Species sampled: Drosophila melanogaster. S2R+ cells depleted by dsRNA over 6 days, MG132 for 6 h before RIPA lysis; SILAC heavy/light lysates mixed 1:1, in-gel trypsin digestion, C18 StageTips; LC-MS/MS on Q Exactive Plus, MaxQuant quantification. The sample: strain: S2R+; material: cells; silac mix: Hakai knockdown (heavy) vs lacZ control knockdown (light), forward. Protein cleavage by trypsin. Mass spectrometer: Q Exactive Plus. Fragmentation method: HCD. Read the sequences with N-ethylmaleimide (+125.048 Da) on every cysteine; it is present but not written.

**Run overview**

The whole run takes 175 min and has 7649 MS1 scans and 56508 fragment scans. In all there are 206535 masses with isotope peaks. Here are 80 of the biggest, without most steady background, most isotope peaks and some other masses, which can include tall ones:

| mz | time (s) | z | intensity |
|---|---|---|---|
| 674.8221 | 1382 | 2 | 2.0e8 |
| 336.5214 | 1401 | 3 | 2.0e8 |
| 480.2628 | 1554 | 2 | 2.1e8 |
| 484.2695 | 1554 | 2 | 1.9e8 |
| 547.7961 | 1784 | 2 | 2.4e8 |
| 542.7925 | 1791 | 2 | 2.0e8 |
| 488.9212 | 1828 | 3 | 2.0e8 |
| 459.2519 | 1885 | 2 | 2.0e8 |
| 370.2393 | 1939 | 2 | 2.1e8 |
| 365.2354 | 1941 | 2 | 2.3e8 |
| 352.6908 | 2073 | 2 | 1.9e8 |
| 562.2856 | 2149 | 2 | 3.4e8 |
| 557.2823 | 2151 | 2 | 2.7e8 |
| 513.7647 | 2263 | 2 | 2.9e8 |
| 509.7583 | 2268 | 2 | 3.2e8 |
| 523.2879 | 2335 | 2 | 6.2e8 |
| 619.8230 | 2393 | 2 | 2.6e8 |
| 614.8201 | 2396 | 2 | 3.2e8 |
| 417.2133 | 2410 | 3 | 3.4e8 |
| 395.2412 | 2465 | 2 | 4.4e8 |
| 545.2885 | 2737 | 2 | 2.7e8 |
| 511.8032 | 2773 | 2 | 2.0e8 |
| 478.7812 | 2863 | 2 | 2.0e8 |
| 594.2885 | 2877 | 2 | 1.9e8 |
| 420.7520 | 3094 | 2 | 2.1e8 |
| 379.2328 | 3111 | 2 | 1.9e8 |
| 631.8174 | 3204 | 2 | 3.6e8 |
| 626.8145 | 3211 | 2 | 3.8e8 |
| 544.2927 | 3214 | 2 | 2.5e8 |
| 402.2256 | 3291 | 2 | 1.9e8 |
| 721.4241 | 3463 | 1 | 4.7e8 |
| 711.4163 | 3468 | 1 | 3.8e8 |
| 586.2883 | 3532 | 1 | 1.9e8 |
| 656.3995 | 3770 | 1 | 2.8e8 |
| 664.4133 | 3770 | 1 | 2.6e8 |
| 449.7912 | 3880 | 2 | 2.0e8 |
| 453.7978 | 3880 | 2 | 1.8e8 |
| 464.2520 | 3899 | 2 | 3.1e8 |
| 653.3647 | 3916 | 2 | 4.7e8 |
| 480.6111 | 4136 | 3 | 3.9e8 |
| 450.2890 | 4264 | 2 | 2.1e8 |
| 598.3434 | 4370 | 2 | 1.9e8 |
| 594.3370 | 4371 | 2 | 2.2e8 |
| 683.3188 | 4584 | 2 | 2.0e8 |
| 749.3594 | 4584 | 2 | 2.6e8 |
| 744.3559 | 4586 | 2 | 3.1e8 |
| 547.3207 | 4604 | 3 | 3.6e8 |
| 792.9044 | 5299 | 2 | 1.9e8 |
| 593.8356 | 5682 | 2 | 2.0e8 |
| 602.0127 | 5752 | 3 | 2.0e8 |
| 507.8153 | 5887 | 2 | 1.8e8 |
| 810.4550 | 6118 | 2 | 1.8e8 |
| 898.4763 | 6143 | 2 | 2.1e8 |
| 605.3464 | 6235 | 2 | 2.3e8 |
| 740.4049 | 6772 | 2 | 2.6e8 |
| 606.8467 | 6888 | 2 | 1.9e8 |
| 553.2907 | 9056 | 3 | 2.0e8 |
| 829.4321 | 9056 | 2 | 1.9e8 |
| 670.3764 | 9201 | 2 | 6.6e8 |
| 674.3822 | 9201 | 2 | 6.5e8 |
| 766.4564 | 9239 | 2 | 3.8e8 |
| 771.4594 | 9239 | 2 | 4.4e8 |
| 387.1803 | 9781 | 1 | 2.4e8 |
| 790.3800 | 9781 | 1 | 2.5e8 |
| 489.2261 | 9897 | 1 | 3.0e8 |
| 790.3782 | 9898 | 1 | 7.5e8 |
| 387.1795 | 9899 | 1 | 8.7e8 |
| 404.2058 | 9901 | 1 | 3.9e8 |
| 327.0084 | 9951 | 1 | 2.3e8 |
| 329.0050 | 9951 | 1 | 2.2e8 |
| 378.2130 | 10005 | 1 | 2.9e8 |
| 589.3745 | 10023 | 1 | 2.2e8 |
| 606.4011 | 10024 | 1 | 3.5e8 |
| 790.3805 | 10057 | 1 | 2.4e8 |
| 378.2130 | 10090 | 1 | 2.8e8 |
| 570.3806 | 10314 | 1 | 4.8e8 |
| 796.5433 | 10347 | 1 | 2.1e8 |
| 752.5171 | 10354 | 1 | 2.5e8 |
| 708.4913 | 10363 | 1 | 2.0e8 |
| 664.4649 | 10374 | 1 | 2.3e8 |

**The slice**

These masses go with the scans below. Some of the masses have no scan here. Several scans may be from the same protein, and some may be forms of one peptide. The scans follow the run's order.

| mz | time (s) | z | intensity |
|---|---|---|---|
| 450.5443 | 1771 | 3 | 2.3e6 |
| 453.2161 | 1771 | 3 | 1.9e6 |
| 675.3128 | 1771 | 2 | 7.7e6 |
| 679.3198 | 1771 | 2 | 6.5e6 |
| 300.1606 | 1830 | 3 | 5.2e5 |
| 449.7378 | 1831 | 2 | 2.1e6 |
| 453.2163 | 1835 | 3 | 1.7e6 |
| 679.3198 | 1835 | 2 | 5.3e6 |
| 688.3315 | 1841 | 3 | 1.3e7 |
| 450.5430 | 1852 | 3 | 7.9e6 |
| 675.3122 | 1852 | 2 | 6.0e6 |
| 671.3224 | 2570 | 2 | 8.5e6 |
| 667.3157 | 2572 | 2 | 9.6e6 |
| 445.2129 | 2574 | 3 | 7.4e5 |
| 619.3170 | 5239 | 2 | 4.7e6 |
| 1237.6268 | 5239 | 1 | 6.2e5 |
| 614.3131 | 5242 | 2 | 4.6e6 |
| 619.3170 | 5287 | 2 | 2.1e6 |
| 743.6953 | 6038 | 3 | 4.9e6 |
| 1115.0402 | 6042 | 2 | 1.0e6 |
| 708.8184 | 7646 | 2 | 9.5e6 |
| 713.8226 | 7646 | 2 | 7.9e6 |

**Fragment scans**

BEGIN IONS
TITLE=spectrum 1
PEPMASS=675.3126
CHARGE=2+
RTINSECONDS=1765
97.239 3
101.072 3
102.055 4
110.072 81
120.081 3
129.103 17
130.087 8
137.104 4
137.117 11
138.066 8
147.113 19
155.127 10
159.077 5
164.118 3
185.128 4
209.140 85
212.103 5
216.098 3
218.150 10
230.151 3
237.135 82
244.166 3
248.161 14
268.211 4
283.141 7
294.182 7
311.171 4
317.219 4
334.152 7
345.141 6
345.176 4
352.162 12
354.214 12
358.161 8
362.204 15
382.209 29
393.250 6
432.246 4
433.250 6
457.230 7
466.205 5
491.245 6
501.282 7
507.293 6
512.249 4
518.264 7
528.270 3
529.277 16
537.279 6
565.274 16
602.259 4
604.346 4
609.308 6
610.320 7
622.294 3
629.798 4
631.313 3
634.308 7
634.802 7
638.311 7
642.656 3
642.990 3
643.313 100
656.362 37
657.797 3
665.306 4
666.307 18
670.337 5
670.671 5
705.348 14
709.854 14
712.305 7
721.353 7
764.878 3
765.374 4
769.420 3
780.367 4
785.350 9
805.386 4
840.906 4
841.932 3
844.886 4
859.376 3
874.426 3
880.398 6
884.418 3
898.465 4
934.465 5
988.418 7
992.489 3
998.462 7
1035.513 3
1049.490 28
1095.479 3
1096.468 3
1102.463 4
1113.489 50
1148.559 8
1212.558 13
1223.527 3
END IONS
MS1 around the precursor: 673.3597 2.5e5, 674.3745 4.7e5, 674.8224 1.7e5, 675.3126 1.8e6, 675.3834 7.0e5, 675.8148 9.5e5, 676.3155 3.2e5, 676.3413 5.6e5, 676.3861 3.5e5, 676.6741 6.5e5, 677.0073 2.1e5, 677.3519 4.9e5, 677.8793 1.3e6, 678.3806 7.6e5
Candidate sequences:
- HVDNVM[Oxidation]FENTK (prob. 99%)
From: Nuclear protein localization protein 4 homolog (Npl4, Q9VBP9)
Interpreted peaks:
m/z 102.055: immonium E
m/z 110.072: immonium H
m/z 120.081: immonium F
m/z 129.103: y1-H2O
m/z 130.087: y1-NH3
m/z 147.113: y1
m/z 209.140: a2
m/z 216.098: int. NT
m/z 230.151: y2-H2O
m/z 237.135: b2
m/z 248.161: y2
m/z 283.141: b5^2
m/z 334.152: b3-H2O
m/z 345.141: int. ENT
m/z 345.176: y3-NH3
m/z 352.162: b3
m/z 362.204: y3
m/z 466.205: b4
m/z 491.245: y4
m/z 537.279: a5
m/z 565.274: b5
m/z 602.259: b10^2
m/z 638.311: y5
m/z 643.313: p-CH4SO^2
m/z 666.307: p-H2O^2
m/z 712.305: b6
m/z 721.353: y6-CH4SO
m/z 785.350: y6
m/z 859.376: b7
m/z 884.418: y7
m/z 934.465: y8-CH4SO
m/z 988.418: b8
m/z 998.462: y8
m/z 1049.490: y9-CH4SO
m/z 1095.479: y9-H2O
m/z 1096.468: y9-NH3
m/z 1102.463: b9
m/z 1113.489: y9
m/z 1148.559: y10-CH4SO
m/z 1212.558: y10

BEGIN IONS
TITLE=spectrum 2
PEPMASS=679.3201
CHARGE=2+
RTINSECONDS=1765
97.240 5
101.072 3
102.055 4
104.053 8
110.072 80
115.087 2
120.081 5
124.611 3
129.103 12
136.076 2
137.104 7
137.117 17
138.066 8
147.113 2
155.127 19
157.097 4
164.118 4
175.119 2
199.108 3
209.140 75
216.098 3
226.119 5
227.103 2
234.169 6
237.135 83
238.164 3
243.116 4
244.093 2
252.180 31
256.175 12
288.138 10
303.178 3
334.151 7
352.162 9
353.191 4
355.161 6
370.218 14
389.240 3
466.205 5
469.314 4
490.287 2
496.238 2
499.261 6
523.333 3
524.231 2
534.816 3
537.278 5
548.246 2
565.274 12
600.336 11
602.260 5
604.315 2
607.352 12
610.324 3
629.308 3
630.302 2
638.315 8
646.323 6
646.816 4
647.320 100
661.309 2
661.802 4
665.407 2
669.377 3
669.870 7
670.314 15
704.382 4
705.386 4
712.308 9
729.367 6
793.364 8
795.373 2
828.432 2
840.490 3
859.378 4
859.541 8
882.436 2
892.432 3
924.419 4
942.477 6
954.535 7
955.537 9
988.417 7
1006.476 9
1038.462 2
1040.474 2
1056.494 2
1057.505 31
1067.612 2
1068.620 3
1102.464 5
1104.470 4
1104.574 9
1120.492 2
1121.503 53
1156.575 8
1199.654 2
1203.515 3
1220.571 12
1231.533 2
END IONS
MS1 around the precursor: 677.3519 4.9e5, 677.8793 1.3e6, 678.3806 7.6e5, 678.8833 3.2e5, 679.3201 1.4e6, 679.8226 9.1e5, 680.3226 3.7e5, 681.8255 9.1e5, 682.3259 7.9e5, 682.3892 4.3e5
Relative to scan 1, the neutral mass is about 8.02 Da heavier. The peaks in common include that scan's b3, b4, b5, b6, b7, b8, b9 and b10^2. Moved by the same mass: scan 1's y1 to 155.127, y2 to 256.175, y3 to 370.218, y4 to 499.261, y5 to 646.323.
Candidate sequences:
- HVDNVM[Oxidation]FENTK[Label:13C(6)15N(2)] (prob. 99%)
From: Nuclear protein localization protein 4 homolog (Npl4, Q9VBP9)
Interpreted peaks:
m/z 102.055: immonium E
m/z 104.053: immonium M
m/z 110.072: immonium H
m/z 120.081: immonium F
m/z 137.117: y1-H2O
m/z 155.127: y1
m/z 209.140: a2
m/z 216.098: int. NT
m/z 237.135: b2
m/z 238.164: y2-H2O
m/z 244.093: int. EN
m/z 256.175: y2
m/z 334.151: b3-H2O
m/z 352.162: b3
m/z 353.191: y3-NH3
m/z 370.218: y3
m/z 466.205: b4
m/z 499.261: y4
m/z 537.278: a5
m/z 548.246: b5-NH3
m/z 565.274: b5
m/z 602.260: b10^2
m/z 629.308: y5-NH3
m/z 646.323: y5
m/z 647.320: p-CH4SO^2
m/z 670.314: p-H2O^2
m/z 712.308: b6
m/z 729.367: y6-CH4SO
m/z 793.364: y6
m/z 828.432: y7-CH4SO
m/z 859.378: b7
m/z 892.432: y7
m/z 924.419: b8-CH4SO
m/z 942.477: y8-CH4SO
m/z 988.417: b8
m/z 1006.476: y8
m/z 1038.462: b9-CH4SO
m/z 1057.505: y9-CH4SO
m/z 1102.464: b9
m/z 1104.470: y9-NH3
m/z 1121.503: y9
m/z 1156.575: y10-CH4SO
m/z 1203.515: b10
m/z 1220.571: y10

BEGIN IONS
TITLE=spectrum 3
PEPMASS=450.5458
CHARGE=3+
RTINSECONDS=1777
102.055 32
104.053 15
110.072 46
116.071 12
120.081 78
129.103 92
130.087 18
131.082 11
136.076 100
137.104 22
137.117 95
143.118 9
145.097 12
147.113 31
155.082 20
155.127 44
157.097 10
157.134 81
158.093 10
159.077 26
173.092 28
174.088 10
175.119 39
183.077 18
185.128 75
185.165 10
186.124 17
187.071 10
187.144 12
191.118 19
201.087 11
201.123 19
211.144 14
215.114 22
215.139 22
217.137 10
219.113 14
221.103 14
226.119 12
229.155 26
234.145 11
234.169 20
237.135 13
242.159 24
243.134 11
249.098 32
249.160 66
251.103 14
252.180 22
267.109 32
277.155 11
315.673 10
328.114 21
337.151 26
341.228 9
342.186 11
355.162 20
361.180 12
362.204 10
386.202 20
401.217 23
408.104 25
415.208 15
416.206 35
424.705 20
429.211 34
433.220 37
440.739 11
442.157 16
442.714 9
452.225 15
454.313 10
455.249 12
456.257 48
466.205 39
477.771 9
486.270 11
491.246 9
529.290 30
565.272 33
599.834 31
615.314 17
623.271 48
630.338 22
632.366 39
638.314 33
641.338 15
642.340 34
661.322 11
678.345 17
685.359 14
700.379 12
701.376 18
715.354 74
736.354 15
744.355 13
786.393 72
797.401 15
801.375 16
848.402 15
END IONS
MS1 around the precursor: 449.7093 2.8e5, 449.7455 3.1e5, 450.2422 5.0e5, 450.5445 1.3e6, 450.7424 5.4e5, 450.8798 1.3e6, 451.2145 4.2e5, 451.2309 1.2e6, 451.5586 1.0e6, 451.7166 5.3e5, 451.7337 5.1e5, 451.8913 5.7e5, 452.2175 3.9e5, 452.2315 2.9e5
Same neutral mass as scan 1, in a different charge state and at about the same time. Recurring here: that scan's b2, b4, b5, y1, y3, y4 and y5.
Candidate sequences:
- HVDNVM[Oxidation]FENTK (prob. 90%)
From: Nuclear protein localization protein 4 homolog (Npl4, Q9VBP9)
Interpreted peaks:
m/z 102.055: immonium E
m/z 104.053: immonium M
m/z 110.072: immonium H
m/z 116.071: y2-NH3^2
m/z 120.081: immonium F
m/z 129.103: y1-H2O
m/z 130.087: y1-NH3
m/z 147.113: y1
m/z 173.092: y3-NH3^2
m/z 237.135: b2
m/z 362.204: y3
m/z 429.211: p-CH4SO^3
m/z 442.714: y7^2
m/z 466.205: b4
m/z 491.246: y4
m/z 565.272: b5
m/z 638.314: y5

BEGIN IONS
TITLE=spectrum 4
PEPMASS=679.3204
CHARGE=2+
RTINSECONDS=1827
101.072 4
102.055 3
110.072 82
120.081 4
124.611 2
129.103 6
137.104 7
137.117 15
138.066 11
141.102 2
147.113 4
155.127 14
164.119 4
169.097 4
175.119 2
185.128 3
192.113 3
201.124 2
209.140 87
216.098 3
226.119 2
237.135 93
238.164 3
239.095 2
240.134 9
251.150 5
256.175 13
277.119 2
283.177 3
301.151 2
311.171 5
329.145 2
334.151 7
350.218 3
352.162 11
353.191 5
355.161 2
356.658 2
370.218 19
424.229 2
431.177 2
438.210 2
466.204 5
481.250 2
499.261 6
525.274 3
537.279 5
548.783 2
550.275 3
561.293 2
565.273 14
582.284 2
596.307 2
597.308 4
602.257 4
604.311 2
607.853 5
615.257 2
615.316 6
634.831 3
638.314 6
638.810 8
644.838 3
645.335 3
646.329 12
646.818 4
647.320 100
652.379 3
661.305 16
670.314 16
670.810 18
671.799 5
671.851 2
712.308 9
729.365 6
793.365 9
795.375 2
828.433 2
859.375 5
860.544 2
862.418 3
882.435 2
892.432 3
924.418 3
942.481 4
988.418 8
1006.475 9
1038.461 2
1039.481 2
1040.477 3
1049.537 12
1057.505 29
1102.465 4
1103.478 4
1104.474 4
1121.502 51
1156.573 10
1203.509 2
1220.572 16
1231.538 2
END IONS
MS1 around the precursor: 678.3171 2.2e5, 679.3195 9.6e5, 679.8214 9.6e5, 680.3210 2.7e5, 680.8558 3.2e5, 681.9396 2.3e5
The same precursor as scan 2. Shared peaks include that scan's y3, y4, y5, y6, y7, y8, y9 and y10.
Candidate sequences:
- HVDNVM[Oxidation]FENTK[Label:13C(6)15N(2)] (prob. 99%)
From: Nuclear protein localization protein 4 homolog (Npl4, Q9VBP9)
Interpreted peaks:
m/z 102.055: immonium E
m/z 110.072: immonium H
m/z 120.081: immonium F
m/z 137.117: y1-H2O
m/z 155.127: y1
m/z 209.140: a2
m/z 216.098: int. NT
m/z 237.135: b2
m/z 238.164: y2-H2O
m/z 256.175: y2
m/z 277.119: int. FE
m/z 329.145: int. VDN
m/z 334.151: b3-H2O
m/z 352.162: b3
m/z 353.191: y3-NH3
m/z 356.658: b6^2
m/z 370.218: y3
m/z 438.210: y7-NH3^2
m/z 466.204: b4
m/z 481.250: y4-H2O
m/z 499.261: y4
m/z 537.279: a5
m/z 565.273: b5
m/z 602.257: b10^2
m/z 646.329: y5
m/z 647.320: p-CH4SO^2
m/z 670.314: p-H2O^2
m/z 670.810: p-NH3^2
m/z 712.308: b6
m/z 729.365: y6-CH4SO
m/z 793.365: y6
m/z 795.375: b7-CH4SO
m/z 828.433: y7-CH4SO
m/z 859.375: b7
m/z 892.432: y7
m/z 924.418: b8-CH4SO
m/z 942.481: y8-CH4SO
m/z 988.418: b8
m/z 1006.475: y8
m/z 1038.461: b9-CH4SO
m/z 1057.505: y9-CH4SO
m/z 1102.465: b9
m/z 1104.474: y9-NH3
m/z 1121.502: y9
m/z 1156.573: y10-CH4SO
m/z 1203.509: b10
m/z 1220.572: y10

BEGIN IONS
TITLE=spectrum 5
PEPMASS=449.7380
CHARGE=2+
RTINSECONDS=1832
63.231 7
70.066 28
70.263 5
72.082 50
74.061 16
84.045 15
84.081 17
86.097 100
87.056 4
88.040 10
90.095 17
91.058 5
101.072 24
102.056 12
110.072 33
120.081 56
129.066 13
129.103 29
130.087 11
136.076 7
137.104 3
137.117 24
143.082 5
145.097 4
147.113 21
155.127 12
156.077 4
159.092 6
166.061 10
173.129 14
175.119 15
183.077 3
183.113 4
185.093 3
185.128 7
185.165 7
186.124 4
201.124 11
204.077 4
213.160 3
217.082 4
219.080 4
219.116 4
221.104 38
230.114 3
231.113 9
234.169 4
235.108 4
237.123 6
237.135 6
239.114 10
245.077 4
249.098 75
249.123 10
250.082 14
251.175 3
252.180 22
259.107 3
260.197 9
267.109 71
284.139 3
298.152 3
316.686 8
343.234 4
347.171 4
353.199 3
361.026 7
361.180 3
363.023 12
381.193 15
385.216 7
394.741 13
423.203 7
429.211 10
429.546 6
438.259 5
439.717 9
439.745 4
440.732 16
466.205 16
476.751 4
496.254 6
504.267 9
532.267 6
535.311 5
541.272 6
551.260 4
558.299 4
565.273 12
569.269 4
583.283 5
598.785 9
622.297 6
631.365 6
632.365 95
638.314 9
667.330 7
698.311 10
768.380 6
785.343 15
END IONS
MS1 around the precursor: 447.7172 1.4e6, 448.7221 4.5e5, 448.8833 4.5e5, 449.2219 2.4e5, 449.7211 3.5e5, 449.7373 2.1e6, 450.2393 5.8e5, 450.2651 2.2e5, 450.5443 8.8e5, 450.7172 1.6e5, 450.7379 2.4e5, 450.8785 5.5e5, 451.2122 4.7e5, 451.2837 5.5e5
Candidate sequences:
- EHPPWPK[Label:13C(6)15N(2)] (prob. 99%)
From: Nuclear protein localization protein 4 homolog (Npl4, Q9VBP9)
Interpreted peaks:
m/z 70.066: immonium P
m/z 84.045: immonium E-H2O
m/z 102.056: a1
m/z 110.072: immonium H
m/z 137.117: y1-H2O
m/z 155.127: y1
m/z 159.092: immonium W
m/z 231.113: b4^2
m/z 234.169: y2-H2O
m/z 239.114: a2
m/z 249.098: b2-H2O
m/z 252.180: y2
m/z 267.109: b2
m/z 316.686: y5^2
m/z 381.193: int. PPW
m/z 385.216: y6^2
m/z 438.259: y3
m/z 440.732: p-H2O^2
m/z 535.311: y4
m/z 632.365: y5

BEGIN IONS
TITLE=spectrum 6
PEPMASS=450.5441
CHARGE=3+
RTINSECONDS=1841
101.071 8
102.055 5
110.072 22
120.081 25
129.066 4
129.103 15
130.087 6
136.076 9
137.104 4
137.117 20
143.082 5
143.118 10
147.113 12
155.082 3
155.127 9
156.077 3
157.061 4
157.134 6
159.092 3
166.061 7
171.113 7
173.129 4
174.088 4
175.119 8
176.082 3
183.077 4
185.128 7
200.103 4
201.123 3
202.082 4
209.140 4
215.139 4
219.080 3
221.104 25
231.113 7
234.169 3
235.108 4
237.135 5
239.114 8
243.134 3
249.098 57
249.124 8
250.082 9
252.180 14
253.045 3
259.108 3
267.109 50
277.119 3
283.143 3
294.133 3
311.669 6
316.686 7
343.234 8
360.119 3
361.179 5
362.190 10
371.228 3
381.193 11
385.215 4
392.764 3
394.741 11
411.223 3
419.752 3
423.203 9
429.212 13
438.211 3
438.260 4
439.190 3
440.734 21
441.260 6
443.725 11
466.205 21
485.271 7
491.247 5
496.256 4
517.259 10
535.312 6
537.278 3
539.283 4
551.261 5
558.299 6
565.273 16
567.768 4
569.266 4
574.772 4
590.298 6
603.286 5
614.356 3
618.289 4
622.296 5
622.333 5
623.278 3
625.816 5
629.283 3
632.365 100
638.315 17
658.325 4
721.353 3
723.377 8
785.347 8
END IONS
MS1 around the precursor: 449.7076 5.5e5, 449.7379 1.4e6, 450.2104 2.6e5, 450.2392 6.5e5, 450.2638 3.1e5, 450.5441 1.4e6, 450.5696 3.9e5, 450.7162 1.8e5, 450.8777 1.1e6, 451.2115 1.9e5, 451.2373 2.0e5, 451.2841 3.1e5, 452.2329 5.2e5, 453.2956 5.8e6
Same neutral mass as scan 1, in a different charge state. The peaks in common include scan 1's b2, b4, b5, b5^2, y1, y4, y5 and y6.
Candidate sequences:
- HVDNVM[Oxidation]FENTK (prob. 98%)
From: Nuclear protein localization protein 4 homolog (Npl4, Q9VBP9)
Interpreted peaks:
m/z 102.055: immonium E
m/z 110.072: immonium H
m/z 120.081: immonium F
m/z 129.103: y1-H2O
m/z 130.087: y1-NH3
m/z 147.113: y1
m/z 209.140: a2
m/z 237.135: b2
m/z 283.143: b5^2
m/z 429.212: p-CH4SO^3
m/z 438.211: a4
m/z 466.205: b4
m/z 491.247: y4
m/z 537.278: a5
m/z 565.273: b5
m/z 638.315: y5
m/z 721.353: y6-CH4SO
m/z 785.347: y6

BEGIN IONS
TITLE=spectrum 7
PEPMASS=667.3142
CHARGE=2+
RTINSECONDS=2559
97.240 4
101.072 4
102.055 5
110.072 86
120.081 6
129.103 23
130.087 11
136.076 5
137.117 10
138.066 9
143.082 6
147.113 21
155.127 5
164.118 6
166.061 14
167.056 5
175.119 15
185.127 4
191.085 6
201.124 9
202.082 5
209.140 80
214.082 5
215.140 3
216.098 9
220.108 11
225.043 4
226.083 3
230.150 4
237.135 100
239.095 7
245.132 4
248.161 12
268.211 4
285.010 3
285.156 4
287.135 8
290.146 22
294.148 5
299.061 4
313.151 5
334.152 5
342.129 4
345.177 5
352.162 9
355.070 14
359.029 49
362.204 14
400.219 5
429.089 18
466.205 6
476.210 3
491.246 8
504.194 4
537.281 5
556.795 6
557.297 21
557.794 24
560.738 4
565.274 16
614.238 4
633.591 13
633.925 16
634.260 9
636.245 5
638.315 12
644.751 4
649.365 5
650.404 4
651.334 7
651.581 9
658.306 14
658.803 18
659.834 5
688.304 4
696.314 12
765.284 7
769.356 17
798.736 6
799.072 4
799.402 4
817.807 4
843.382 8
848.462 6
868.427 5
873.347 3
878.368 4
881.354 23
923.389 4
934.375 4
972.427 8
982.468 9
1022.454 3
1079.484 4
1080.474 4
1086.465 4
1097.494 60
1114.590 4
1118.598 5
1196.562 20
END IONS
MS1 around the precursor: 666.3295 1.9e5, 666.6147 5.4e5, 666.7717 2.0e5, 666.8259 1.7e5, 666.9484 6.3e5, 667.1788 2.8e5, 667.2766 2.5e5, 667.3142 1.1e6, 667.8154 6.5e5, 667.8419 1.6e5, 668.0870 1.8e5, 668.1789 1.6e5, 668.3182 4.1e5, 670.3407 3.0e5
Against scan 6, this peptide measures about 16.00 Da lighter. The peaks in common include scan 6's b2, b4, b5, y1, y4 and y5. Moved by the same mass: that scan's y6 to 769.356.
Candidate sequences:
- HVDNVMFENTK (prob. 99%)
From: Nuclear protein localization protein 4 homolog (Npl4, Q9VBP9)
Interpreted peaks:
m/z 102.055: immonium E
m/z 110.072: immonium H
m/z 120.081: immonium F
m/z 129.103: y1-H2O
m/z 130.087: y1-NH3
m/z 147.113: y1
m/z 209.140: a2
m/z 216.098: int. NT
m/z 230.150: y2-H2O
m/z 237.135: b2
m/z 248.161: y2
m/z 334.152: b3-H2O
m/z 345.177: y3-NH3
m/z 352.162: b3
m/z 362.204: y3
m/z 466.205: b4
m/z 491.246: y4
m/z 537.281: a5
m/z 565.274: b5
m/z 638.315: y5
m/z 658.306: p-H2O^2
m/z 658.803: p-NH3^2
m/z 696.314: b6
m/z 769.356: y6
m/z 843.382: b7
m/z 868.427: y7
m/z 972.427: b8
m/z 982.468: y8
m/z 1079.484: y9-H2O
m/z 1080.474: y9-NH3
m/z 1086.465: b9
m/z 1097.494: y9
m/z 1196.562: y10

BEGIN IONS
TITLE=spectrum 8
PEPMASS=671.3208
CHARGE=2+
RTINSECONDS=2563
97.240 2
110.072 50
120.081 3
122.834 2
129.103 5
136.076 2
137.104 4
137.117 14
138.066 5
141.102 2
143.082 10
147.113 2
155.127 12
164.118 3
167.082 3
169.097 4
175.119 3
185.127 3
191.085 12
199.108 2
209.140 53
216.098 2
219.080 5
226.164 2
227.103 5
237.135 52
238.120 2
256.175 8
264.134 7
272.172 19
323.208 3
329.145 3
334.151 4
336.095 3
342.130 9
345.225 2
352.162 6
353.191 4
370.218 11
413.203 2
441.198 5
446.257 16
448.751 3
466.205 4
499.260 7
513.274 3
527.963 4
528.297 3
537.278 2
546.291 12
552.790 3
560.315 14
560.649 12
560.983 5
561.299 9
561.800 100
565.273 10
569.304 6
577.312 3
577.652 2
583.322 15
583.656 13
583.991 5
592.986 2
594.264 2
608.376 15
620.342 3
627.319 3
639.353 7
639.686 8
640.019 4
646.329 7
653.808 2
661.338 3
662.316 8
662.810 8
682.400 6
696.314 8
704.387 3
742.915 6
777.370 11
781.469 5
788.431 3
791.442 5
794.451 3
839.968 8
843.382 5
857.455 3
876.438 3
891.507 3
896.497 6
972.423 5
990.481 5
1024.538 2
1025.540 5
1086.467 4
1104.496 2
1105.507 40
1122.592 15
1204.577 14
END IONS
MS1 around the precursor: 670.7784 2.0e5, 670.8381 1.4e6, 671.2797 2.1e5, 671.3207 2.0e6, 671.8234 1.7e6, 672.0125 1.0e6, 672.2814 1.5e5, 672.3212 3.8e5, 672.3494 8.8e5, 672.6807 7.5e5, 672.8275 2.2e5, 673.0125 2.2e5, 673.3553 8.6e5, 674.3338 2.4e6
Compared with scan 7, the neutral mass is about 8.01 Da heavier. Recurring here: that scan's b2, b3, b4, b5, b6, b7, b8 and b9. Shifted by that mass: that scan's y1 to 155.127, y2 to 256.175, y3 to 370.218, y4 to 499.260, y5 to 646.329.
Candidate sequences:
- HVDNVMFENTK[Label:13C(6)15N(2)] (prob. 99%)
From: Nuclear protein localization protein 4 homolog (Npl4, Q9VBP9)
Interpreted peaks:
m/z 110.072: immonium H
m/z 120.081: immonium F
m/z 137.117: y1-H2O
m/z 155.127: y1
m/z 209.140: a2
m/z 216.098: int. NT
m/z 237.135: b2
m/z 256.175: y2
m/z 329.145: int. VDN
m/z 334.151: b3-H2O
m/z 352.162: b3
m/z 353.191: y3-NH3
m/z 370.218: y3
m/z 466.205: b4
m/z 499.260: y4
m/z 537.278: a5
m/z 565.273: b5
m/z 594.264: b10^2
m/z 646.329: y5
m/z 662.316: p-H2O^2
m/z 662.810: p-NH3^2
m/z 696.314: b6
m/z 777.370: y6
m/z 843.382: b7
m/z 876.438: y7
m/z 972.423: b8
m/z 990.481: y8
m/z 1086.467: b9
m/z 1105.507: y9
m/z 1204.577: y10

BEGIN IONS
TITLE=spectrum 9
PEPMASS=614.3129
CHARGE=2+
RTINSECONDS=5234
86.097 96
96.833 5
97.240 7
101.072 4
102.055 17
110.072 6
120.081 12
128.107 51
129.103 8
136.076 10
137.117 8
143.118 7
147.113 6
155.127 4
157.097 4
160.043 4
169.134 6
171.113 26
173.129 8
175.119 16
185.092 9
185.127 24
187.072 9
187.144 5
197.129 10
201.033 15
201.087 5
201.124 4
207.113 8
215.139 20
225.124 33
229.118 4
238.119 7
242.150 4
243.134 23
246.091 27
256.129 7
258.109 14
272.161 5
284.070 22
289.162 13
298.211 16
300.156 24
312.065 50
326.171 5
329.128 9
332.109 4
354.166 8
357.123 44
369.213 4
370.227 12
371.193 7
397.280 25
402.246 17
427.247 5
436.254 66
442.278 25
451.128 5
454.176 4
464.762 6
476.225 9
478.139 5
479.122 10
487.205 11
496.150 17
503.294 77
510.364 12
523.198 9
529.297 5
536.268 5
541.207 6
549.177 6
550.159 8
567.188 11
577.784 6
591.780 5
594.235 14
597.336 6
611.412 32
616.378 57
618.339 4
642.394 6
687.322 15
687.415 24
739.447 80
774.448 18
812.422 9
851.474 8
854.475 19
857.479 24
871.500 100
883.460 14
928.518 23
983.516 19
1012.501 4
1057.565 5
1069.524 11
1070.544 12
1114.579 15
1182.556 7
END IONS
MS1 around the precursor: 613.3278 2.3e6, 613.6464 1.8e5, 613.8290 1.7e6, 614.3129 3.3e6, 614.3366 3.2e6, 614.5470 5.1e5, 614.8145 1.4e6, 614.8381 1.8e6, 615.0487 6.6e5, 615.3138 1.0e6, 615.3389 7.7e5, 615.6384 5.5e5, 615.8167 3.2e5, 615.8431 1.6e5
Candidate sequences:
- CQPSAITLNR (prob. 99%)
From: Nuclear protein localization protein 4 homolog (Npl4, Q9VBP9)
Interpreted peaks:
m/z 86.097: immonium L/I
m/z 101.072: immonium Q
m/z 175.119: y1
m/z 238.119: int. PSA-H2O
m/z 256.129: int. PSA
m/z 272.161: int. SAI
m/z 289.162: y2
m/z 329.128: a2
m/z 357.123: b2
m/z 369.213: int. PSAI
m/z 402.246: y3
m/z 427.247: y8-H2O^2
m/z 436.254: y8^2
m/z 454.176: b3
m/z 503.294: y4
m/z 523.198: b4-H2O
m/z 541.207: b4
m/z 594.235: b5-H2O
m/z 616.378: y5
m/z 687.415: y6
m/z 774.448: y7
m/z 854.475: y8-NH3
m/z 871.500: y8

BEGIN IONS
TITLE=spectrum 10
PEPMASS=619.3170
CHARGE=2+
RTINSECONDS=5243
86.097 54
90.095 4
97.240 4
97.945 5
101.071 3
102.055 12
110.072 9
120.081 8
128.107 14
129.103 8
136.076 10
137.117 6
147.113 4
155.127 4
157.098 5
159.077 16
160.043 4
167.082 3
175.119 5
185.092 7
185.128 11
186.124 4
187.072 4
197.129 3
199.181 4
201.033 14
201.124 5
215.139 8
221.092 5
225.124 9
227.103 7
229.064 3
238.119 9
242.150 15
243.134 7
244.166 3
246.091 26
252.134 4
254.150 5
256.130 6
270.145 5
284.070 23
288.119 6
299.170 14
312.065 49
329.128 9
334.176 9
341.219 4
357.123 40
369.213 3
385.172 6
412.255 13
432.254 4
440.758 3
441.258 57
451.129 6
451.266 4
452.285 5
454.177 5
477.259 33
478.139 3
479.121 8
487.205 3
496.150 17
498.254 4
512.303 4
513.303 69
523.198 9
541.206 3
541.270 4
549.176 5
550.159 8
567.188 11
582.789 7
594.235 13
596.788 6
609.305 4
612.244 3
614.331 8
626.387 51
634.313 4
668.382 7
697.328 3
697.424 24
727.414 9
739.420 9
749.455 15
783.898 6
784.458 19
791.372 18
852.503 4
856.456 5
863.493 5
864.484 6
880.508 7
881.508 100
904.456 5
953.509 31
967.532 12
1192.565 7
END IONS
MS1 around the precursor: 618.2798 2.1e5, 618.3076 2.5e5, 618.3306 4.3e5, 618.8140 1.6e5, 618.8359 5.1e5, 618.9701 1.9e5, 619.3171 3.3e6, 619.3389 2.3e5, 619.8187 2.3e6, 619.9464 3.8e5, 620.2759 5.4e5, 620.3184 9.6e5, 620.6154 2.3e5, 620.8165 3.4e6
Relative to scan 9, the neutral mass is about 10.01 Da heavier. The peaks in common include that scan's b2, b3 and b4. Moved by the same mass: scan 9's y1 to 185.128, y2 to 299.170, y3 to 412.255, y4 to 513.303, y5 to 626.387.
Candidate sequences:
- CQPSAITLNR[Label:13C(6)15N(4)] (prob. 99%)
From: Nuclear protein localization protein 4 homolog (Npl4, Q9VBP9)
Interpreted peaks:
m/z 86.097: immonium L/I
m/z 101.071: immonium Q
m/z 157.098: int. PS-CO
m/z 159.077: int. SA
m/z 167.082: int. PS-H2O
m/z 185.092: int. PS
m/z 185.128: y1
m/z 197.129: int. IT-H2O
m/z 215.139: int. IT
m/z 238.119: int. PSA-H2O
m/z 256.130: int. PSA
m/z 299.170: y2
m/z 329.128: a2
m/z 357.123: b2
m/z 369.213: int. PSAI
m/z 412.255: y3
m/z 432.254: y8-H2O^2
m/z 441.258: y8^2
m/z 454.177: b3
m/z 513.303: y4
m/z 523.198: b4-H2O
m/z 541.206: b4
m/z 594.235: b5-H2O
m/z 612.244: b5
m/z 626.387: y5
m/z 697.424: y6
m/z 784.458: y7
m/z 863.493: y8-H2O
m/z 864.484: y8-NH3
m/z 881.508: y8

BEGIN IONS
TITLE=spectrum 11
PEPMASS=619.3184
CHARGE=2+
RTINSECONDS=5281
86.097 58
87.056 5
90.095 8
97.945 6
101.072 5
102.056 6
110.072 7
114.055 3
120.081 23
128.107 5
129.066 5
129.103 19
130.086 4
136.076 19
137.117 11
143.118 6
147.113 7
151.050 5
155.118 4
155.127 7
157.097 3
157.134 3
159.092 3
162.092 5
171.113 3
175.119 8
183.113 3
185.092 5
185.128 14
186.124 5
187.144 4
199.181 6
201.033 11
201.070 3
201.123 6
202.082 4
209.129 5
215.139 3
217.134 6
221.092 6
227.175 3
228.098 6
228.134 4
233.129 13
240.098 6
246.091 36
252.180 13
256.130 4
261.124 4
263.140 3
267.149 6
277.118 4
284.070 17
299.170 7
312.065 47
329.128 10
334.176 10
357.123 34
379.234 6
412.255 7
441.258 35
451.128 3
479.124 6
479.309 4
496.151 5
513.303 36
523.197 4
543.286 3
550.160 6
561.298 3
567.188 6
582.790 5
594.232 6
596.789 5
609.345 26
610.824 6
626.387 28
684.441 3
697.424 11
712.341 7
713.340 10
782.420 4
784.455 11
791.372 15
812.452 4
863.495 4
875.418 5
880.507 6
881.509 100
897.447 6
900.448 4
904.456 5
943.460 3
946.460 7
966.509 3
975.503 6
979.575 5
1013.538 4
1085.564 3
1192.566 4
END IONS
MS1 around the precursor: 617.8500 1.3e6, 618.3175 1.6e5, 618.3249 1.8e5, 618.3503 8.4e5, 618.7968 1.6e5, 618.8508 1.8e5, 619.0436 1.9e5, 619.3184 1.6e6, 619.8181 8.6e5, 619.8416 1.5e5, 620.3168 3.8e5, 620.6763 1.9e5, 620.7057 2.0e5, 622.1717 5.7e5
Same precursor as scan 10. Shared peaks include that scan's y2, y3, y4, y5, y6, y7, y8 and y8^2.
Candidate sequences:
- CQPSAITLNR[Label:13C(6)15N(4)] (prob. 99%)
From: Nuclear protein localization protein 4 homolog (Npl4, Q9VBP9)
Interpreted peaks:
m/z 86.097: immonium L/I
m/z 87.056: immonium N
m/z 101.072: immonium Q
m/z 185.128: y1
m/z 201.070: a1
m/z 256.130: int. PSA
m/z 299.170: y2
m/z 329.128: a2
m/z 357.123: b2
m/z 412.255: y3
m/z 441.258: y8^2
m/z 513.303: y4
m/z 523.197: b4-H2O
m/z 594.232: b5-H2O
m/z 626.387: y5
m/z 697.424: y6
m/z 784.455: y7
m/z 863.495: y8-H2O
m/z 881.509: y8

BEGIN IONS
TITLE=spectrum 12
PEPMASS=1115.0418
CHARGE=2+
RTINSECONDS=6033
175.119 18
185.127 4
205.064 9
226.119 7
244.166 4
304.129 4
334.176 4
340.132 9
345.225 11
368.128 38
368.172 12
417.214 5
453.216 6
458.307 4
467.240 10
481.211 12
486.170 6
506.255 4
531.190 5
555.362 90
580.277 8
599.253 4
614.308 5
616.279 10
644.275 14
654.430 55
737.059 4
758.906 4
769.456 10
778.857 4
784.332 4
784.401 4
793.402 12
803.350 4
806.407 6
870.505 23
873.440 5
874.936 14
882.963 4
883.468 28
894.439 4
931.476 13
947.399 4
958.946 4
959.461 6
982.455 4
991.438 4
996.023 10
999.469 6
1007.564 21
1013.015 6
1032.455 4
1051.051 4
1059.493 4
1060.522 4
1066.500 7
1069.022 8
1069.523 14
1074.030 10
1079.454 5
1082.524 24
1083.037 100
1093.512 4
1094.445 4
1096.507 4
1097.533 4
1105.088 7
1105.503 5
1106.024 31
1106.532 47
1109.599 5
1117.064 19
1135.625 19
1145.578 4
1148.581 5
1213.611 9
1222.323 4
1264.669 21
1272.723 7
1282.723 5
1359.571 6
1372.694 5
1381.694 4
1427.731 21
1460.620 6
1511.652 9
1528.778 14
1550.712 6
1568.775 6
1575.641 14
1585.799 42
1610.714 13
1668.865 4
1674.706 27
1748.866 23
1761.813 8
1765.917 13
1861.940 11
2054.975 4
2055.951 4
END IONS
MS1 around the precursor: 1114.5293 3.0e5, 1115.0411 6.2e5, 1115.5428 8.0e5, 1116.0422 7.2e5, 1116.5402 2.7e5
Candidate sequences:
- M[Oxidation]GYLYGTYEQHTDVPLGIR (prob. 99%)
From: Nuclear protein localization protein 4 homolog (Npl4, Q9VBP9)
Interpreted peaks:
m/z 175.119: y1
m/z 205.064: b2
m/z 304.129: b3-CH4SO
m/z 334.176: int. GYL
m/z 340.132: a3
m/z 345.225: y3
m/z 368.128: b3
m/z 417.214: b4-CH4SO
m/z 453.216: a4
m/z 458.307: y4
m/z 481.211: b4
m/z 555.362: y5
m/z 580.277: b5-CH4SO
m/z 616.279: a5
m/z 644.275: b5
m/z 654.430: y6
m/z 769.456: y7
m/z 784.332: b7-H2O
m/z 784.401: y14-H2O^2
m/z 793.402: y14^2
m/z 870.505: y8
m/z 874.936: y15^2
m/z 931.476: y16^2
m/z 947.399: b8-H2O
m/z 1007.564: y9
m/z 1013.015: y17^2
m/z 1083.037: p-CH4SO^2
m/z 1094.445: b9
m/z 1106.024: p-H2O^2
m/z 1106.532: p-NH3^2
m/z 1135.625: y10
m/z 1264.669: y11
m/z 1359.571: b11
m/z 1427.731: y12
m/z 1460.620: b12
m/z 1511.652: b13-CH4SO
m/z 1528.778: y13
m/z 1568.775: y14-NH3
m/z 1575.641: b13
m/z 1585.799: y14
m/z 1610.714: b14-CH4SO
m/z 1674.706: b14
m/z 1748.866: y15
m/z 1861.940: y16

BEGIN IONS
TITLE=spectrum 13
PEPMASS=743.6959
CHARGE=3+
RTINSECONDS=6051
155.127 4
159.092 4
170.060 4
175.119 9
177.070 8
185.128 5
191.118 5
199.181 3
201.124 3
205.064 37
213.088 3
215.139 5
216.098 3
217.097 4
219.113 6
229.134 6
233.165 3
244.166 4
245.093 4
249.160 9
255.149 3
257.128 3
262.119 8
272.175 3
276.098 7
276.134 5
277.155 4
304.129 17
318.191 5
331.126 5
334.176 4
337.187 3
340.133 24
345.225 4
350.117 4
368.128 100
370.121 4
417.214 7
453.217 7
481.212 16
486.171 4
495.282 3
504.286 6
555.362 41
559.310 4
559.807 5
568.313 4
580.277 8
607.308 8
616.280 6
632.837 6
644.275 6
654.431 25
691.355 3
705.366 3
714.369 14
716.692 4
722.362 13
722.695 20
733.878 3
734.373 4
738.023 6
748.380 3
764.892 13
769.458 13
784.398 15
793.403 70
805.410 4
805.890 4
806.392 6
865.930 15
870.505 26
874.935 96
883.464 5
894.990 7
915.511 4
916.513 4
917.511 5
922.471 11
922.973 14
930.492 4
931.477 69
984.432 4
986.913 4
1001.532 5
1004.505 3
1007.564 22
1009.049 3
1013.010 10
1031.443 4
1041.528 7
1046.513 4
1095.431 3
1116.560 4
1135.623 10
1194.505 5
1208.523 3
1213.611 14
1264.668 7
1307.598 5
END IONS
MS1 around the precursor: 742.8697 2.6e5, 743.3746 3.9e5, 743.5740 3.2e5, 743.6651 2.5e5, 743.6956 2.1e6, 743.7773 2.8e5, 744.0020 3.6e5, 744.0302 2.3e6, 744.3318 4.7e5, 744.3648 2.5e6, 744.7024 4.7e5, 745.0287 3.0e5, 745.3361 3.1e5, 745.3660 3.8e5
The same neutral mass as scan 12, at another charge and at about the same time. The peaks in common include scan 12's y8, y9, y10, y11, y14^2, y15^2, y16^2 and y17^2.
Candidate sequences:
- M[Oxidation]GYLYGTYEQHTDVPLGIR (prob. 99%)
From: Nuclear protein localization protein 4 homolog (Npl4, Q9VBP9)
Interpreted peaks:
m/z 175.119: y1
m/z 177.070: a2
m/z 205.064: b2
m/z 249.160: int. YL-CO
m/z 277.155: int. YL
m/z 304.129: b3-CH4SO
m/z 334.176: int. GYL
m/z 340.133: a3
m/z 345.225: y3
m/z 350.117: b3-H2O
m/z 368.128: b3
m/z 417.214: b4-CH4SO
m/z 453.217: a4
m/z 481.212: b4
m/z 495.282: y9-H2O^2
m/z 504.286: y9^2
m/z 555.362: y5
m/z 559.310: y10-H2O^2
m/z 559.807: y10-NH3^2
m/z 568.313: y10^2
m/z 580.277: b5-CH4SO
m/z 616.280: a5
m/z 632.837: y11^2
m/z 644.275: b5
m/z 654.431: y6
m/z 705.366: y12-H2O^2
m/z 714.369: y12^2
m/z 722.362: p-CH4SO^3
m/z 722.695: p-CH4SO^3 iso1
m/z 738.023: p-NH3^3
m/z 764.892: y13^2
m/z 769.458: y7
m/z 784.398: y14-H2O^2
m/z 793.403: y14^2
m/z 865.930: y15-H2O^2
m/z 870.505: y8
m/z 874.935: y15^2
m/z 922.471: y16-H2O^2
m/z 922.973: y16-H2O^2 iso1
m/z 931.477: y16^2
m/z 1004.505: y17-NH3^2
m/z 1007.564: y9
m/z 1013.010: y17^2
m/z 1041.528: y18^2
m/z 1135.623: y10
m/z 1264.668: y11

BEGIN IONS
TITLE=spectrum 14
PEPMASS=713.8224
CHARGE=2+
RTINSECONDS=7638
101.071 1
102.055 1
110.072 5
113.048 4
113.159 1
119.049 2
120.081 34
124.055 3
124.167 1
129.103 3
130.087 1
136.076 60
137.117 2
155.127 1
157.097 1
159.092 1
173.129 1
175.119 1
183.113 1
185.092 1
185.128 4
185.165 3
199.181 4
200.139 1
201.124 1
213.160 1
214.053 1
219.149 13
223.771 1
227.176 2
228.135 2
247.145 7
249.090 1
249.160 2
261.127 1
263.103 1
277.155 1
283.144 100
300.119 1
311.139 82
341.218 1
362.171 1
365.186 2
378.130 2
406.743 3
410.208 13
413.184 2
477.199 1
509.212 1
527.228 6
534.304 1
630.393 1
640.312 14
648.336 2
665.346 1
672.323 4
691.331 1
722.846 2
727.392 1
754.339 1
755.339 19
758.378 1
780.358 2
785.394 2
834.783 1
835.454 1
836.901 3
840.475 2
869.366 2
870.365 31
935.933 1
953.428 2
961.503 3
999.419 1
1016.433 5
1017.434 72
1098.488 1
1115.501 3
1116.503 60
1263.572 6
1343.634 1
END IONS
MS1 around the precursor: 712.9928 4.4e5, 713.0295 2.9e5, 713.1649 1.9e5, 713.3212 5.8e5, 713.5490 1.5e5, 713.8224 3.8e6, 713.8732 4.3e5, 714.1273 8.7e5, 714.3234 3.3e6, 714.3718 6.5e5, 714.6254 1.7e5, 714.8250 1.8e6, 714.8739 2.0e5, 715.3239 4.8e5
Candidate sequences:
- YFVFDDINCR[Label:13C(6)15N(4)] (prob. 99%)
From: Nuclear protein localization protein 4 homolog (Npl4, Q9VBP9)
Interpreted peaks:
m/z 120.081: immonium F
m/z 136.076: immonium Y
m/z 185.128: y1
m/z 200.139: int. IN-CO
m/z 219.149: int. FV-CO
m/z 228.135: int. IN
m/z 247.145: int. FV
m/z 263.103: int. FD
m/z 283.144: a2
m/z 311.139: b2
m/z 362.171: int. VFD
m/z 378.130: int. FDD
m/z 410.208: b3
m/z 413.184: y2
m/z 477.199: int. VFDD
m/z 527.228: y3
m/z 640.312: y4
m/z 755.339: y5
m/z 870.365: y6
m/z 999.419: y7-H2O
m/z 1017.434: y7
m/z 1098.488: y8-H2O
m/z 1116.503: y8
m/z 1263.572: y9

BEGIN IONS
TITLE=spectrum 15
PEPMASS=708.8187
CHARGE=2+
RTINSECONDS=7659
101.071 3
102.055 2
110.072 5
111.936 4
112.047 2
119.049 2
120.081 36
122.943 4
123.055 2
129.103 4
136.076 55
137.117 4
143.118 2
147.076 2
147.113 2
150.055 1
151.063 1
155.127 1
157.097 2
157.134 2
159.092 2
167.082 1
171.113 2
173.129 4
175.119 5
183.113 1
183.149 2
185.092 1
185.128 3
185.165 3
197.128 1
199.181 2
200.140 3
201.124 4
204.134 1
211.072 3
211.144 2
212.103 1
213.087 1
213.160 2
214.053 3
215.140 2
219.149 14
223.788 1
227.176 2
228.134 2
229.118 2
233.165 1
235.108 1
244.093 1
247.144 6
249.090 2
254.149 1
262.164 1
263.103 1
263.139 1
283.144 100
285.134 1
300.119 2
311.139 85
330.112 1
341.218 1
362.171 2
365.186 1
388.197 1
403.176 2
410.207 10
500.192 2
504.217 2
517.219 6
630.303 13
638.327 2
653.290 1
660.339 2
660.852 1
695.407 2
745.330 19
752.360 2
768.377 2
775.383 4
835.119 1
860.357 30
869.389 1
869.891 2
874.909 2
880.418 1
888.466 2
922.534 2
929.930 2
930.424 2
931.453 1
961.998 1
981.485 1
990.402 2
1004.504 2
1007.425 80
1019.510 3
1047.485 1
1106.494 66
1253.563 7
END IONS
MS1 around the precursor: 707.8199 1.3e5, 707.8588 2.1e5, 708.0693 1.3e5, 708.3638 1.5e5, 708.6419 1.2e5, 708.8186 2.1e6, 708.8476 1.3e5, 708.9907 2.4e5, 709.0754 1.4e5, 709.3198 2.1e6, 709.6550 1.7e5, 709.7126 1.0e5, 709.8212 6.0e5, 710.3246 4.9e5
Against scan 14, the neutral mass is about 10.01 Da lighter. The peaks in common include scan 14's b2 and b3. Shifted by that mass: that scan's y1 to 175.119, y2 to 403.176, y3 to 517.219, y4 to 630.303, y5 to 745.330.
Candidate sequences:
- YFVFDDINCR (prob. 99%)
From: Nuclear protein localization protein 4 homolog (Npl4, Q9VBP9)
Interpreted peaks:
m/z 120.081: immonium F
m/z 136.076: immonium Y
m/z 175.119: y1
m/z 200.140: int. IN-CO
m/z 201.124: int. DI-CO
m/z 219.149: int. FV-CO
m/z 228.134: int. IN
m/z 229.118: int. DI
m/z 235.108: int. FD-CO
m/z 247.144: int. FV
m/z 263.103: int. FD
m/z 283.144: a2
m/z 311.139: b2
m/z 362.171: int. VFD
m/z 403.176: y2
m/z 410.207: b3
m/z 500.192: y3-NH3
m/z 504.217: y7^2
m/z 517.219: y3
m/z 630.303: y4
m/z 745.330: y5
m/z 860.357: y6
m/z 990.402: y7-NH3
m/z 1007.425: y7
m/z 1106.494: y8
m/z 1253.563: y9

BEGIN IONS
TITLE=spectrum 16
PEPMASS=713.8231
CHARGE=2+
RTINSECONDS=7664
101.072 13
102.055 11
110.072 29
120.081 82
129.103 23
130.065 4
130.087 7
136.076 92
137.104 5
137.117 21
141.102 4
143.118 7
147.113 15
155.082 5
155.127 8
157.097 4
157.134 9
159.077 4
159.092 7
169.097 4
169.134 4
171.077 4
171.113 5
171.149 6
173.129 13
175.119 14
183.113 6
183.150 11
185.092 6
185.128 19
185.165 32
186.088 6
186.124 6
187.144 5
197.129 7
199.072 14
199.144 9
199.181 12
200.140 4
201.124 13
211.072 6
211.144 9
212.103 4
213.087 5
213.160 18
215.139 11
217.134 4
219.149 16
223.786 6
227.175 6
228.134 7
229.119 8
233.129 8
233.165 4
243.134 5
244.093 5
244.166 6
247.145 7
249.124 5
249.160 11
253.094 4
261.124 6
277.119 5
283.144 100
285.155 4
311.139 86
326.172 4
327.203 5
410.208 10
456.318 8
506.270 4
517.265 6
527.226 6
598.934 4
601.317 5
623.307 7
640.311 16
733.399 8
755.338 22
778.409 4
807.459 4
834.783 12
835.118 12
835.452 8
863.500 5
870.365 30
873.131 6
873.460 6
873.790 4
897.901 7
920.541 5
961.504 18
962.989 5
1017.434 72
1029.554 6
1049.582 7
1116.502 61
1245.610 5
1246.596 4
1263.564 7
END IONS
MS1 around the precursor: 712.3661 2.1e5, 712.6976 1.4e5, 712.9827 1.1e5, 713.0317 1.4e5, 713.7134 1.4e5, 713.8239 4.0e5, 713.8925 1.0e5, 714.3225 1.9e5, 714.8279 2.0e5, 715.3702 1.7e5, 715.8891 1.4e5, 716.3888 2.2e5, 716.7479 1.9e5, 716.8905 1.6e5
The same precursor as scan 14 and at about the same time. Shared peaks include scan 14's y1, y3, y4, y5, y6, y7, y8 and y9.
Candidate sequences:
- YFVFDDINCR[Label:13C(6)15N(4)] (prob. 99%)
From: Nuclear protein localization protein 4 homolog (Npl4, Q9VBP9)
Interpreted peaks:
m/z 120.081: immonium F
m/z 136.076: immonium Y
m/z 185.128: y1
m/z 200.140: int. IN-CO
m/z 201.124: int. DI-CO
m/z 219.149: int. FV-CO
m/z 228.134: int. IN
m/z 229.119: int. DI
m/z 247.145: int. FV
m/z 283.144: a2
m/z 311.139: b2
m/z 410.208: b3
m/z 527.226: y3
m/z 640.311: y4
m/z 755.338: y5
m/z 870.365: y6
m/z 1017.434: y7
m/z 1116.502: y8
m/z 1263.564: y9

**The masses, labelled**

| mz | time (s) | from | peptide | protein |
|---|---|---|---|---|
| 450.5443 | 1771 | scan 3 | HVDNVM[Oxidation]FENTK | Npl4 |
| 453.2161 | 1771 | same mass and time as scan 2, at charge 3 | HVDNVM[Oxidation]FENTK[Label:13C(6)15N(2)] | Npl4 |
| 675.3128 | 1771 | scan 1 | HVDNVM[Oxidation]FENTK | Npl4 |
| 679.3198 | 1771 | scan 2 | HVDNVM[Oxidation]FENTK[Label:13C(6)15N(2)] | Npl4 |
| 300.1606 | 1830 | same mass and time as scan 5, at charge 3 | EHPPWPK[Label:13C(6)15N(2)] | Npl4 |
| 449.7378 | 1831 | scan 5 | EHPPWPK[Label:13C(6)15N(2)] | Npl4 |
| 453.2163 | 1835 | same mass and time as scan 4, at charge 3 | HVDNVM[Oxidation]FENTK[Label:13C(6)15N(2)] | Npl4 |
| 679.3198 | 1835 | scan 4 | HVDNVM[Oxidation]FENTK[Label:13C(6)15N(2)] | Npl4 |
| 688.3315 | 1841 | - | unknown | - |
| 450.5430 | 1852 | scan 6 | HVDNVM[Oxidation]FENTK | Npl4 |
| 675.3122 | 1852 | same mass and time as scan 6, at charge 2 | HVDNVM[Oxidation]FENTK | Npl4 |
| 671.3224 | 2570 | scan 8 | HVDNVMFENTK[Label:13C(6)15N(2)] | Npl4 |
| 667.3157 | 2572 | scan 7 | HVDNVMFENTK | Npl4 |
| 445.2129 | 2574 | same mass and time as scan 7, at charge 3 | HVDNVMFENTK | Npl4 |
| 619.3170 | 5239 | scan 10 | CQPSAITLNR[Label:13C(6)15N(4)] | Npl4 |
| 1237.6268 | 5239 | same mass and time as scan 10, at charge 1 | CQPSAITLNR[Label:13C(6)15N(4)] | Npl4 |
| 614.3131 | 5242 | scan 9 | CQPSAITLNR | Npl4 |
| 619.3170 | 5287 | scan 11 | CQPSAITLNR[Label:13C(6)15N(4)] | Npl4 |
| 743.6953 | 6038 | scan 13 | M[Oxidation]GYLYGTYEQHTDVPLGIR | Npl4 |
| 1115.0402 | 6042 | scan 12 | M[Oxidation]GYLYGTYEQHTDVPLGIR | Npl4 |
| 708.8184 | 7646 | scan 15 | YFVFDDINCR | Npl4 |
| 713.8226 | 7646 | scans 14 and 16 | YFVFDDINCR[Label:13C(6)15N(4)] | Npl4 |

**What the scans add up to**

- Scans 1, 2, 3, 4, 5, 6, 7, 8, 9, 10, 11, 12, 13, 14, 15 and 16: 5 peptides of Nuclear protein localization protein 4 homolog (Npl4, Q9VBP9). These scans cover residues 214-223, 230-236, 242-251, 256-266 and 283-301 of its 652 residues.